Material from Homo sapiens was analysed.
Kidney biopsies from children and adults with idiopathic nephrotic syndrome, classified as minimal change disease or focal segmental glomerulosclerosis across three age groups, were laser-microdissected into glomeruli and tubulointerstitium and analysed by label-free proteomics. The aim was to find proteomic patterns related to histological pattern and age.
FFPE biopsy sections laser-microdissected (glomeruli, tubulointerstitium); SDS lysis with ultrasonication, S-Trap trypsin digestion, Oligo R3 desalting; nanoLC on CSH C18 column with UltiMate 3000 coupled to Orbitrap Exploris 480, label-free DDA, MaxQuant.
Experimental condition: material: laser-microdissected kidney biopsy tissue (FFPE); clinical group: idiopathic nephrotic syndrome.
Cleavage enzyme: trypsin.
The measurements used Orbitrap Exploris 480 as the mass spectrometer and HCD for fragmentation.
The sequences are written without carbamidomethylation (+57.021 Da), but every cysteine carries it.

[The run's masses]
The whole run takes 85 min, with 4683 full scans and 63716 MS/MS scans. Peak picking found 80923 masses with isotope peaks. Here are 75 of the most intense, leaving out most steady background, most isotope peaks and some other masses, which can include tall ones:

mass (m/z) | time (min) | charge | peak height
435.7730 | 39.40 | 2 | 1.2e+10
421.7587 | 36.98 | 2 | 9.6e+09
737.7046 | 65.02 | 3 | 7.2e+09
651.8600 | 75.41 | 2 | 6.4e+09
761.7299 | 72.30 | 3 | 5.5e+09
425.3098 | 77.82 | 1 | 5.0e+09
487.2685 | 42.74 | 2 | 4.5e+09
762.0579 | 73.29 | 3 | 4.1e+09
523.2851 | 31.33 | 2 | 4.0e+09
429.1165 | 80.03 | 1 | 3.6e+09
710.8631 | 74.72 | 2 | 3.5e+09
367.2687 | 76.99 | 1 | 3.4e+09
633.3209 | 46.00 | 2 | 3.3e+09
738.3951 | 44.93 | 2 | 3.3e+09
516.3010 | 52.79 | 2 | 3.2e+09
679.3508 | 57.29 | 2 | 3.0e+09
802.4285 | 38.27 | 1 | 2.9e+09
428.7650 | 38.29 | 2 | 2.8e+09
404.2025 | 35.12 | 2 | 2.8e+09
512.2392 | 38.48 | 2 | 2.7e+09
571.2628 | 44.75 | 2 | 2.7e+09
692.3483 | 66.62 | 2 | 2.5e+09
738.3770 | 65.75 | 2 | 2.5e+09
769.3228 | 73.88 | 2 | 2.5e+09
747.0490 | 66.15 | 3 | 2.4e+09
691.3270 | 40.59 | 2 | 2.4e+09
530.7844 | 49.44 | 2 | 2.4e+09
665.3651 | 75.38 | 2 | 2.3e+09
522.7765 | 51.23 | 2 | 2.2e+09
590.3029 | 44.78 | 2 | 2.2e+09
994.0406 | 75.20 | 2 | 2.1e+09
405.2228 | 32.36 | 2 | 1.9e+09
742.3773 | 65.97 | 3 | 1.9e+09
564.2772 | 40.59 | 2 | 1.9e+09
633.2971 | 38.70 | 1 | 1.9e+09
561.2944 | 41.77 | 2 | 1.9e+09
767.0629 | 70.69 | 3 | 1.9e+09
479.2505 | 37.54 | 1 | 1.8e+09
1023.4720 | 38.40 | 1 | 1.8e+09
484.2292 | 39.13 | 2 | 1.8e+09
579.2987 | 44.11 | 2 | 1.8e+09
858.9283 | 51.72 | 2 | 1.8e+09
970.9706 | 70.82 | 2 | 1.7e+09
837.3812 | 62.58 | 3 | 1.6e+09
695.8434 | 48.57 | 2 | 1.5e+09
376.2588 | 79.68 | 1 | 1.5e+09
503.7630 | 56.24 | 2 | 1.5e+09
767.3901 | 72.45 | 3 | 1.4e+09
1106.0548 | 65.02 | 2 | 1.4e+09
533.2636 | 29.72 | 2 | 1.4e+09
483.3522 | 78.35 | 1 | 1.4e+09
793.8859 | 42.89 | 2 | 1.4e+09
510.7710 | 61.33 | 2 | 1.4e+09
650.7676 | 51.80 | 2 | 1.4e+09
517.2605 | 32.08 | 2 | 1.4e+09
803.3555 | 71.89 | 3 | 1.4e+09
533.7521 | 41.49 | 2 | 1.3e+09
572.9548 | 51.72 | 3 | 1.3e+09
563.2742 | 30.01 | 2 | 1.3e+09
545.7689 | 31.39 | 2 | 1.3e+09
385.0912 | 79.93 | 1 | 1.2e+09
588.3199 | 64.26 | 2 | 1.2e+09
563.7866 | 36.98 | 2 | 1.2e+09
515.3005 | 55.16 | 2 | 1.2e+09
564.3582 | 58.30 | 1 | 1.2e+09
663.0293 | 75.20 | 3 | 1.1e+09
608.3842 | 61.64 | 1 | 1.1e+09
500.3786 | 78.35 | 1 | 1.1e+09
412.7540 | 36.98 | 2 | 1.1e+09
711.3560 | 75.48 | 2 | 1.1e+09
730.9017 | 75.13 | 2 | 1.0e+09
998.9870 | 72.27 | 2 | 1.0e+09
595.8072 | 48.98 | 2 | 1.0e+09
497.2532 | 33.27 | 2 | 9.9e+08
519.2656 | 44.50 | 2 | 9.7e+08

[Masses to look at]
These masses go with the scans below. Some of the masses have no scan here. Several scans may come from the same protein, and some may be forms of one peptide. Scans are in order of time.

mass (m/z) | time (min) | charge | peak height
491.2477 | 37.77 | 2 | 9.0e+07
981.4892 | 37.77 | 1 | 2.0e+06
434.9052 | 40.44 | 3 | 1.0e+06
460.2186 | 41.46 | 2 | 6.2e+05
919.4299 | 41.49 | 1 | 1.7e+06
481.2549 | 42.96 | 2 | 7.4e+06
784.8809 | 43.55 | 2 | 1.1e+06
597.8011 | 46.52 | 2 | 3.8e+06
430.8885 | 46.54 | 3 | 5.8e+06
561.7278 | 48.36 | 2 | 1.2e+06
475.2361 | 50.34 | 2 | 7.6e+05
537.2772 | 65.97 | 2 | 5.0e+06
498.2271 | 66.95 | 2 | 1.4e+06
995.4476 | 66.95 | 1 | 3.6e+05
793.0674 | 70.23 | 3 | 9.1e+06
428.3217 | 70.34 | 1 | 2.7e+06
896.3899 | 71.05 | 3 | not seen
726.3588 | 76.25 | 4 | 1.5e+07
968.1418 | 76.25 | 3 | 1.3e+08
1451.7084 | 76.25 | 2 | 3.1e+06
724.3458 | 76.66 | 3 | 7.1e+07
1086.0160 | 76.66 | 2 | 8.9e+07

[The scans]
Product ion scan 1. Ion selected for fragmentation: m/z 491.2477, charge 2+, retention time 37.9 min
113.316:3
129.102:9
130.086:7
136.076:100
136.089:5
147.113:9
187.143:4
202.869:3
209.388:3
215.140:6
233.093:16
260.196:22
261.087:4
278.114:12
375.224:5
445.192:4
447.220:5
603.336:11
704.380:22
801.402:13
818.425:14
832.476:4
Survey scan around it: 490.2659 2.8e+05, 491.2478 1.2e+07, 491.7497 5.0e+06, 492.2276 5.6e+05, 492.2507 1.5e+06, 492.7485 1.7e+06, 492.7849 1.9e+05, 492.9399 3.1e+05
Best candidate: YNTIDDLK
Confidence: 0.99
Labelled peaks: 136.08 imm Y; 260.20 y2; 704.38 y6; 818.43 y7; 801.40 y7-NH3; 278.11 b2; 603.34 y5; 147.11 y1; 129.10 y1-H2O; 130.09 y1-NH3; 215.14 int(TI); 375.22 y3; 445.19 int(TIDD); 261.09 b2-NH3; 187.14 int(TI-CO)

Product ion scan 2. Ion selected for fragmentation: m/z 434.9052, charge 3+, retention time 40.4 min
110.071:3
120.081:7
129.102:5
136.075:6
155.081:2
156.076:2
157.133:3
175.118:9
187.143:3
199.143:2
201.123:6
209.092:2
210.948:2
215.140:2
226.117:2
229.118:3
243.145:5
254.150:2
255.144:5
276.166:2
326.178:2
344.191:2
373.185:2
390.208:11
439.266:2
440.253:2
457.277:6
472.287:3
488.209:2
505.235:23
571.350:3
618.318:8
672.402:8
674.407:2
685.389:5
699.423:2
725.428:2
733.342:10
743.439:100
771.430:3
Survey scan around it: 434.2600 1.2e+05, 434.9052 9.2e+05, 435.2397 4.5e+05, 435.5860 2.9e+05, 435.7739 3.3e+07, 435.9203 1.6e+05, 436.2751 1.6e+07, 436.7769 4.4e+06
Best candidate: NKTLLDIDNTR
Confidence: 0.99
Labelled peaks: 505.24 y4; 390.21 y3; 733.34 y6; 175.12 y1; 618.32 y5; 457.28 b4; 685.39 b6; 243.15 b2; 439.27 b4-H2O; 344.19 b3; 226.12 b2-NH3; 373.19 y3-NH3; 488.21 y4-NH3; 276.17 y2; 440.25 b4-NH3; 326.18 b3-H2O

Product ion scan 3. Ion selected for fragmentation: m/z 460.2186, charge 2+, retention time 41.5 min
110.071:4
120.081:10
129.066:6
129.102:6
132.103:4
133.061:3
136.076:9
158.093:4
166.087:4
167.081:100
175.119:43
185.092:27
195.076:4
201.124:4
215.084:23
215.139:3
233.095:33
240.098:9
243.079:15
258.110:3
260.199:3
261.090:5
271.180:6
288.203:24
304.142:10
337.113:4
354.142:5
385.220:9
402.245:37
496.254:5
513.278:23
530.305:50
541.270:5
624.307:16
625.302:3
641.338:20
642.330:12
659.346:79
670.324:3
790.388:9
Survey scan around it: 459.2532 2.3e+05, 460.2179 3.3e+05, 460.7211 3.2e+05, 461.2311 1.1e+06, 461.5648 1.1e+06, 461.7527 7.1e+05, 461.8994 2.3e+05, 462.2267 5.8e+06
Best candidate: EMEQNLR
Confidence: 0.99
Labelled peaks: 659.35 y5; 530.31 y4; 175.12 y1; 402.25 y3; 233.10 a2; 288.20 y2; 513.28 y4-NH3; 641.34 y5-H2O; 243.08 b2-H2O; 240.10 int(EQ-H2O); 385.22 y3-NH3; 790.39 y6; 271.18 y2-NH3; 261.09 b2; 158.09 y1-NH3; 258.11 int(EQ)

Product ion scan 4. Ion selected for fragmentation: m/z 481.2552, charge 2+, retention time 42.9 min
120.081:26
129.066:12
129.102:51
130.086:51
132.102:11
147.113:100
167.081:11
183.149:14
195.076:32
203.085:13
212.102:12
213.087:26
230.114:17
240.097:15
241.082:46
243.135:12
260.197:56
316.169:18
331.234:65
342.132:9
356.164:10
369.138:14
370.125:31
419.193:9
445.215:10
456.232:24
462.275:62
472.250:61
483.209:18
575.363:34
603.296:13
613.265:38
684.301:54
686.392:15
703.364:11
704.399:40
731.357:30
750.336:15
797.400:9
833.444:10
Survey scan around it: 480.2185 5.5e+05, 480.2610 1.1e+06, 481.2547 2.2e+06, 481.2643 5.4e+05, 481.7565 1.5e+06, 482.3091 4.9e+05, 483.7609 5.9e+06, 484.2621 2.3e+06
Best candidate: QEELMALK
Confidence: 0.99
Labelled peaks: 147.11 y1; 331.23 y3; 462.28 y4; 472.25 precursor-H2O 2+; 260.20 y2; 684.30 b6-H2O; 129.10 y1-H2O; 130.09 y1-NH3; 241.08 b2-NH3; 704.40 y6; 613.27 b5-H2O; 575.36 y5; 370.13 b3-NH3; 483.21 b4-NH3; 316.17 int(LMA); 230.11 a2; 686.39 y6-H2O; 240.10 b2-H2O; 369.14 b3-H2O; 203.09 int(MA); 243.14 int(EL); 445.22 int(ELMA); 833.44 y7

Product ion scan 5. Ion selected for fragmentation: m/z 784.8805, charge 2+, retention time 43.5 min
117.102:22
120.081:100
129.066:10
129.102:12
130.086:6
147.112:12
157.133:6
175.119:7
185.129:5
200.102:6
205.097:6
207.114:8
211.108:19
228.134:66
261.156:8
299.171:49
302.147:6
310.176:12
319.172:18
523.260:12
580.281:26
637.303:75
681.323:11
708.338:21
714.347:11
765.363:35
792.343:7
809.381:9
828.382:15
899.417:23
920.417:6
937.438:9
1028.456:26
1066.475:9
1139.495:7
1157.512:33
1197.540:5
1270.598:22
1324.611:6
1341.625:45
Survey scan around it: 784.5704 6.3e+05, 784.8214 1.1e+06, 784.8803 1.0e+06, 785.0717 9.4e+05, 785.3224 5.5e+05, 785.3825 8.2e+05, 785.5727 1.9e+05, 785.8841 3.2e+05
Best candidate: VQALEEANND[-18.0106]LENK
Confidence: 0.70
Not ruled out: VQALEEANNDLE[-18.0106]NK (0.15); another sequence or form (0.15)
The doubt is over which residue is modified.
Labelled peaks (top candidate): 228.13 b2; 299.17 b3; 1341.63 y12; 1157.51 y10; 1028.46 y9; 899.42 y8; 1270.60 y11; 211.11 b2-NH3; 828.38 y7; 129.10 y1-H2O; 147.11 y1; 714.35 y6; 1066.48 b10; 261.16 y2; 1139.50 y10-H2O; 130.09 y1-NH3; 1324.61 y12-NH3; 157.13 int(AL-CO); 200.10 int(QA); 185.13 int(AL)

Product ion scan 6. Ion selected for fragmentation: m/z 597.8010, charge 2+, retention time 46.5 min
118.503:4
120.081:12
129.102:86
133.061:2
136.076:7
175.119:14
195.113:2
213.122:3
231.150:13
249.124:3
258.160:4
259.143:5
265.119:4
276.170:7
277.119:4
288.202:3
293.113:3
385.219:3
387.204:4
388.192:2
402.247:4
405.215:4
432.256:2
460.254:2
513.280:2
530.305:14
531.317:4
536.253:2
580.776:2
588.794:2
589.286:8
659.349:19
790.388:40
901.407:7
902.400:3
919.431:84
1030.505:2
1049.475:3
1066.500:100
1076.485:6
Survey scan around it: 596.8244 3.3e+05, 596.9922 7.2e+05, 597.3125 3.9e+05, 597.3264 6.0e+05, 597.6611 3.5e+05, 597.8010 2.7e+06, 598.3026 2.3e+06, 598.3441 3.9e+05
Compared with scan 3, this peptide measures about 275.16 Da heavier. Shared peaks include scan 3's y1, y2, y3, y4, y5 and y6. Shifted by that mass: that scan's b2 to 536.25 (b4 here).
Best candidate: KFEMEQNLR
Confidence: 0.99
Labelled peaks: 1066.50 y8; 919.43 y7; 790.39 y6; 659.35 y5; 530.31 y4; 175.12 y1; 120.08 imm F; 589.29 precursor-NH3 2+; 276.17 b2; 259.14 b2-NH3; 405.22 b3; 277.12 int(FE); 387.20 b3-H2O; 258.16 b2-H2O; 402.25 y3; 288.20 y2; 902.40 y7-NH3; 1049.48 y8-NH3; 249.12 int(FE-CO); 385.22 y3-NH3; 588.79 precursor-H2O 2+; 513.28 y4-NH3; 536.25 b4

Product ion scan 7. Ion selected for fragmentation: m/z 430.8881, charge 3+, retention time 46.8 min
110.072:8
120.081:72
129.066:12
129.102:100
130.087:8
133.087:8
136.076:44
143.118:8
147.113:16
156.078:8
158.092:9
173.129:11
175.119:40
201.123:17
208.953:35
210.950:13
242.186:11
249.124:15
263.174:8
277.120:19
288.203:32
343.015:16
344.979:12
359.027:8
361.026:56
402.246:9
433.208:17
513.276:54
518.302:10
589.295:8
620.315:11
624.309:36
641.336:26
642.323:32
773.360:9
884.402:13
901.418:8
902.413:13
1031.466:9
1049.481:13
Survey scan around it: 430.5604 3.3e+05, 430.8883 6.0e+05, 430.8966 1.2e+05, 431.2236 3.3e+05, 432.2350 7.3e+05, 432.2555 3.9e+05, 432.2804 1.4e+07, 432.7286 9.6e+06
Compared with scan 6, this peptide measures about 96.06 Da heavier. The two peak together, so the shorter may have broken off the longer in the ion source. The peaks in common include scan 6's y1, y2 and y3.
Best candidate: IKFEMEQ[-17.0265]NLR
Confidence: 0.70
Not ruled out: IKFEMEQN[-17.0265]LR (0.05); another sequence or form (0.25)
The doubt is over which residue is modified.
Labelled peaks (top candidate): 120.08 imm F; 513.28 y4; 175.12 y1; 624.31 y5-H2O; 642.32 y5; 288.20 y2; 277.12 int(FE); 249.12 int(FE-CO); 902.41 y7; 1049.48 y8; 884.40 y7-H2O; 242.19 b2; 518.30 b4; 1031.47 y8-H2O; 773.36 y6; 402.25 y3; 158.09 y1-NH3; 589.30 y9 2+

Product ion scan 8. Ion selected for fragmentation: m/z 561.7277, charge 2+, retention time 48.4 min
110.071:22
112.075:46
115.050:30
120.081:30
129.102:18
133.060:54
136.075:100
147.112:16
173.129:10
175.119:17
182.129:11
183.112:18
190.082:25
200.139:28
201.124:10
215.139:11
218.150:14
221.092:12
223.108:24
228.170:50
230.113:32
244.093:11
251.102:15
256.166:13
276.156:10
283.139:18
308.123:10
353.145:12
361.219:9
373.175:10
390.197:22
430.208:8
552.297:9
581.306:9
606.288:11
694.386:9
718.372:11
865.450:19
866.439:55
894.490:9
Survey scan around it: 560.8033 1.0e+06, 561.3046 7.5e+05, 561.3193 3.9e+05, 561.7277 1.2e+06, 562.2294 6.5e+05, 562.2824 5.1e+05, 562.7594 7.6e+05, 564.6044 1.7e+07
Best candidate: GGGGSFGYSYGGG
Confidence: 0.70
Not ruled out: another sequence or form (0.30)
Labelled peaks: 136.08 imm Y; 133.06 y2; 115.05 b2; 120.08 imm F; 190.08 y3; 353.15 y4; 308.12 int(GYS)

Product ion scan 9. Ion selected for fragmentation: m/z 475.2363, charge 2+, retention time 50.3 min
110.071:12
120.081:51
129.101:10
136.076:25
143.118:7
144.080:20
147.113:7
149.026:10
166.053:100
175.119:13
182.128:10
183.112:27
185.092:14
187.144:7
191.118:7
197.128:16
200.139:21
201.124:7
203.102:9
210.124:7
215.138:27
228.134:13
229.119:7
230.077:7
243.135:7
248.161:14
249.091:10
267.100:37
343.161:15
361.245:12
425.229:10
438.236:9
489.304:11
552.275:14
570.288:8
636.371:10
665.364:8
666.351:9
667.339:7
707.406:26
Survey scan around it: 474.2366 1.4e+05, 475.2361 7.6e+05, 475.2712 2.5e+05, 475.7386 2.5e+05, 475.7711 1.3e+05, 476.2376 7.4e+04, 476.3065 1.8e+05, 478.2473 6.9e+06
Best candidate: QVLDNLTM[+15.9949]
Confidence: 0.99
Labelled peaks: 166.05 y1; 267.10 y2; 200.14 a2; 343.16 int(LDN); 552.28 b5-H2O; 228.13 b2; 249.09 y2-H2O; 666.35 b6-NH3; 203.10 y2-CH4SO; 438.24 b4-H2O; 570.29 b5; 665.36 b6-H2O; 210.12 b2-H2O

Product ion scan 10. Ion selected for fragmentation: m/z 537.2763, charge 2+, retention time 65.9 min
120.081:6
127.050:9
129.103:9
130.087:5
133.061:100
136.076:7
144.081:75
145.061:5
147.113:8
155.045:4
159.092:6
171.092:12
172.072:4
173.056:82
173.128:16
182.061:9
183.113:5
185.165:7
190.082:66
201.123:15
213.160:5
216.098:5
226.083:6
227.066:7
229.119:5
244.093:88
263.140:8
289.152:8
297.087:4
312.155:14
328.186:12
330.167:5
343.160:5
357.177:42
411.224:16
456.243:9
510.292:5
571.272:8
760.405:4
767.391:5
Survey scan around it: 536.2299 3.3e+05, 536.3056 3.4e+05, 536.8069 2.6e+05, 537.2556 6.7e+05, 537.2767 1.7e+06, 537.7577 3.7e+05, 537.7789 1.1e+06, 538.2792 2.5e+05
Best candidate: DQIVDLTVGN
Confidence: 0.99
Labelled peaks: 133.06 y1; 244.09 b2; 173.06 y2-NH3; 190.08 y2; 357.18 b3; 173.13 int(TV-CO); 201.12 int(TV); 312.16 int(DLT-H2O); 328.19 int(IVD); 456.24 b4; 289.15 y3; 571.27 b5; 227.07 b2-NH3; 185.17 int(IV-CO); 226.08 b2-H2O; 183.11 int(TV-H2O); 216.10 a2; 213.16 int(IV); 229.12 int(DL); 330.17 int(DLT); 767.39 b7-H2O; 172.07 y2-H2O

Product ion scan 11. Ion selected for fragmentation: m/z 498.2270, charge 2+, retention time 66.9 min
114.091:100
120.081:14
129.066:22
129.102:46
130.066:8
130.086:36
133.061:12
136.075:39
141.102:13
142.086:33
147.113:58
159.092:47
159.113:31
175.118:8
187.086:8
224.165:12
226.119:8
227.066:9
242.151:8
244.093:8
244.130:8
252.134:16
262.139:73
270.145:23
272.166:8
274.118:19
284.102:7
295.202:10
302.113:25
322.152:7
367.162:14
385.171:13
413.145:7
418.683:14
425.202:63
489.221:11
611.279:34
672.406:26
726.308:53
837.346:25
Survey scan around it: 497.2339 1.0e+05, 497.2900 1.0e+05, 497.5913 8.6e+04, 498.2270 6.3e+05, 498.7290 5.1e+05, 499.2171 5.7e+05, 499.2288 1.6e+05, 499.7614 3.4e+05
Best candidate: [+27.9949]-IQDWYDK
Confidence: 0.90
Labelled peaks: 114.09 a1; 262.14 y2; 425.20 y3; 147.11 y1; 726.31 y5; 159.09 imm W; 129.10 y1-H2O; 136.08 imm Y; 130.09 y1-NH3; 611.28 y4; 142.09 b1; 837.35 y6-NH3; 302.11 int(DW); 270.15 b2; 274.12 int(DW-CO); 252.13 b2-H2O; 367.16 b3-H2O; 418.68 y6-H2O 2+; 385.17 b3; 489.22 precursor-H2O 2+; 244.09 int(QD); 242.15 a2; 244.13 y2-H2O

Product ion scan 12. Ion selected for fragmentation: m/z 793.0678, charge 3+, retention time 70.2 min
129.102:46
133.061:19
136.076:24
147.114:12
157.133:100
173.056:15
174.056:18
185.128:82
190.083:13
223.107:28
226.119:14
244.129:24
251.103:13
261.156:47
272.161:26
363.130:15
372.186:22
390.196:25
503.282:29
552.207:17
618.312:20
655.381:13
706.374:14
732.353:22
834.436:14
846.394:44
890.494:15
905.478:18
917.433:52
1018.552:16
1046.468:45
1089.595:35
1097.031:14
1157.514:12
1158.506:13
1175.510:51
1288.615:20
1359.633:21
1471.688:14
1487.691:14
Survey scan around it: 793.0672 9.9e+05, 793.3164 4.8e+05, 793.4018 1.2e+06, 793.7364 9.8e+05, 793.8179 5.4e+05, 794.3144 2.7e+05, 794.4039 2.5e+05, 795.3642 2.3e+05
Best candidate: LASYLDKVQALEEANNDLENK
Confidence: 0.99
Labelled peaks: 157.13 a2; 185.13 b2; 917.43 y8; 1175.51 y10; 261.16 y2; 129.10 y1-H2O; 1046.47 y9; 846.39 y7; 1089.60 b10; 503.28 y4; 223.11 int(SY-CO); 272.16 b3; 390.20 y3; 136.08 imm Y; 244.13 y2-NH3; 732.35 y6; 372.19 y3-H2O; 1359.63 y12; 1288.62 y11; 618.31 y5; 1018.55 b9; 890.49 b8; 1097.03 y19 2+; 1487.69 y13; 251.10 int(SY); 1158.51 y10-NH3; 1157.51 y10-H2O; 147.11 y1

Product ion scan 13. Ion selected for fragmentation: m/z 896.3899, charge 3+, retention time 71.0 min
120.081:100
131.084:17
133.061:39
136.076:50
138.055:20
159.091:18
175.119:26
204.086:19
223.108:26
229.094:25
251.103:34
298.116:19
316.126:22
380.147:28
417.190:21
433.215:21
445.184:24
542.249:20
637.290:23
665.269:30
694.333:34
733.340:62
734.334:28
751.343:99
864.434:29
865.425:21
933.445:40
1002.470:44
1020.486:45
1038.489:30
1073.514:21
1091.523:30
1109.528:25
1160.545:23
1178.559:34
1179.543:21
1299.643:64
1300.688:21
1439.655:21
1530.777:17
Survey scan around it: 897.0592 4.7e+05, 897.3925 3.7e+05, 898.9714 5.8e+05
Best candidate: unidentified

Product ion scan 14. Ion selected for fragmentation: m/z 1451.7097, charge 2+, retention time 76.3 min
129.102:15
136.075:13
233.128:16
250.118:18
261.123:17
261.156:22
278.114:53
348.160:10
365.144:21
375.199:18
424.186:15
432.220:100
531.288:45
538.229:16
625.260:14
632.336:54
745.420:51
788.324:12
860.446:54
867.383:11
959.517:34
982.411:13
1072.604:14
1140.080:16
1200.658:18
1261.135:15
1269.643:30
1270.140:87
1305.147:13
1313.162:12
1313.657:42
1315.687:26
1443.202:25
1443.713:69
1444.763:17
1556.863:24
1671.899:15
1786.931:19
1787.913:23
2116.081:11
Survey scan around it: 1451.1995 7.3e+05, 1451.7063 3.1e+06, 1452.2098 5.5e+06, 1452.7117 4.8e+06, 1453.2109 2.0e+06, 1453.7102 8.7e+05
Best candidate: NYSPYYNTIDDLKDQIVDLTVGNNK
Confidence: 0.99
Labelled peaks: 432.22 y4; 1270.14 y22 2+ isotope; 1443.71 precursor-NH3 2+ isotope; 860.45 y8; 632.34 y6; 278.11 b2; 745.42 y7; 531.29 y5; 959.52 y9; 1269.64 y22 2+; 1315.69 y12; 1443.20 precursor-NH3 2+; 1556.86 y14; 261.16 y2; 365.14 b3; 1786.93 y16; 250.12 a2; 375.20 y3; 1200.66 y11; 261.12 int(PY); 538.23 int(PYYN); 233.13 int(PY-CO); 424.19 int(PYY); 129.10 y1-H2O; 1261.14 y22-NH3 2+; 1671.90 y15; 1072.60 y10; 625.26 b5; 136.08 imm Y; 788.32 b6; 1313.16 y23 2+

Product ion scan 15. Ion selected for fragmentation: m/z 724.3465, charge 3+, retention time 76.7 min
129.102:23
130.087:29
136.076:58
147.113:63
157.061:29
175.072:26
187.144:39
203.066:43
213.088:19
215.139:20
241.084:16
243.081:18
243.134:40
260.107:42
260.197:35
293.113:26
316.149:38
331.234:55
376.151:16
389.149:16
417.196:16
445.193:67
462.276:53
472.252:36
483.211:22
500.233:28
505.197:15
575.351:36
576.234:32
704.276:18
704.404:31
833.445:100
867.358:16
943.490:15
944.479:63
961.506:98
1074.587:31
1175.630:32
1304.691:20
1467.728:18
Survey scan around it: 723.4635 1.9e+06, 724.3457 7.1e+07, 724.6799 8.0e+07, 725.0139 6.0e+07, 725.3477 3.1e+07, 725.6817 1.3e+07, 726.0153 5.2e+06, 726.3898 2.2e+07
Compared with scan 4, the neutral mass is about 1209.52 Da heavier. Shared peaks include scan 4's y1, y2, y3, y4, y6 and y7.
Best candidate: SDLEMQYETLQEELMALK
Confidence: 0.99
Labelled peaks: 833.45 y7; 961.51 y8; 445.19 b4; 944.48 y8-NH3; 147.11 y1; 136.08 imm Y; 331.23 y3; 462.28 y4; 203.07 b2; 260.11 int(MQ); 243.13 int(LE); 187.14 int(TL-CO); 316.15 b3; 472.25 y8-H2O 2+; 260.20 y2; 576.23 b5; 1175.63 y10; 1074.59 y9; 704.40 y6; 130.09 y1-NH3; 500.23 int(LQEE); 293.11 int(YE); 175.07 a2; 129.10 y1-H2O; 215.14 int(TL); 1304.69 y11; 867.36 b7; 417.20 a4; 389.15 int(EMQ); 943.49 y8-H2O

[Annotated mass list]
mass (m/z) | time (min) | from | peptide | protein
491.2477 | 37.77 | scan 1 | YNTIDDLK | KRT9 (or a close relative), a contaminant
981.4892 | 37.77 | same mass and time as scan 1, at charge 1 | YNTIDDLK | KRT9 (or a close relative), a contaminant
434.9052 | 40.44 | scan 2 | NKTLLDIDNTR | KRT9 (or a close relative), a contaminant
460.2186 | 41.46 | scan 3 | EMEQNLR | KRT9 (or a close relative), a contaminant
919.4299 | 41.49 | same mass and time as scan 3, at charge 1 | EMEQNLR | KRT9 (or a close relative), a contaminant
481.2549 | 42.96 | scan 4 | QEELMALK | KRT9 (or a close relative), a contaminant
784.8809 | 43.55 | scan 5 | VQALEEANND[-18.0106]LENK (site uncertain) | KRT9 (or a close relative), a contaminant
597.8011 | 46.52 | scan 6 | KFEMEQNLR | KRT9 (or a close relative), a contaminant
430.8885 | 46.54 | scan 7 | IKFEMEQ[-17.0265]NLR (uncertain) | KRT9 (or a close relative), a contaminant, if the peptide is right
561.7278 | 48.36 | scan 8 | GGGGSFGYSYGGG (uncertain) | KRT9 (or a close relative), a contaminant, if the peptide is right
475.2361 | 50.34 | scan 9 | QVLDNLTM[+15.9949] | KRT9 (or a close relative), a contaminant
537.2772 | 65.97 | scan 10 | DQIVDLTVGN | KRT9 (or a close relative), a contaminant
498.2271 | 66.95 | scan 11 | [+27.9949]-IQDWYDK | KRT9 (or a close relative), a contaminant
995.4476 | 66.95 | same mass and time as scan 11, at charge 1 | [+27.9949]-IQDWYDK | KRT9 (or a close relative), a contaminant
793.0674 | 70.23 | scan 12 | LASYLDKVQALEEANNDLENK | KRT9 (or a close relative), a contaminant
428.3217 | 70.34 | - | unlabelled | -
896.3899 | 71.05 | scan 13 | unlabelled | -
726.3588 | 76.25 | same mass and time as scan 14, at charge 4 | NYSPYYNTIDDLKDQIVDLTVGNNK | KRT9 (or a close relative), a contaminant
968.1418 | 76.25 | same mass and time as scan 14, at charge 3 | NYSPYYNTIDDLKDQIVDLTVGNNK | KRT9 (or a close relative), a contaminant
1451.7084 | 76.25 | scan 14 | NYSPYYNTIDDLKDQIVDLTVGNNK | KRT9 (or a close relative), a contaminant
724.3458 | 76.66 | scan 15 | SDLEMQYETLQEELMALK | KRT9 (or a close relative), a contaminant
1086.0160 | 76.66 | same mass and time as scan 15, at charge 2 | SDLEMQYETLQEELMALK | KRT9 (or a close relative), a contaminant

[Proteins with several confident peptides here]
- Scans 1, 2, 3, 4, 5, 6, 9, 10, 11, 12, 14 and 15: 12 peptides of Keratin, type I cytoskeletal 9 (KRT9, P35527), a common contaminant. These scans cover residues 164-191, 200-233, 242-250, 262-269 and 272-289 of its 623 residues. Scans 7 and 8 may belong here too.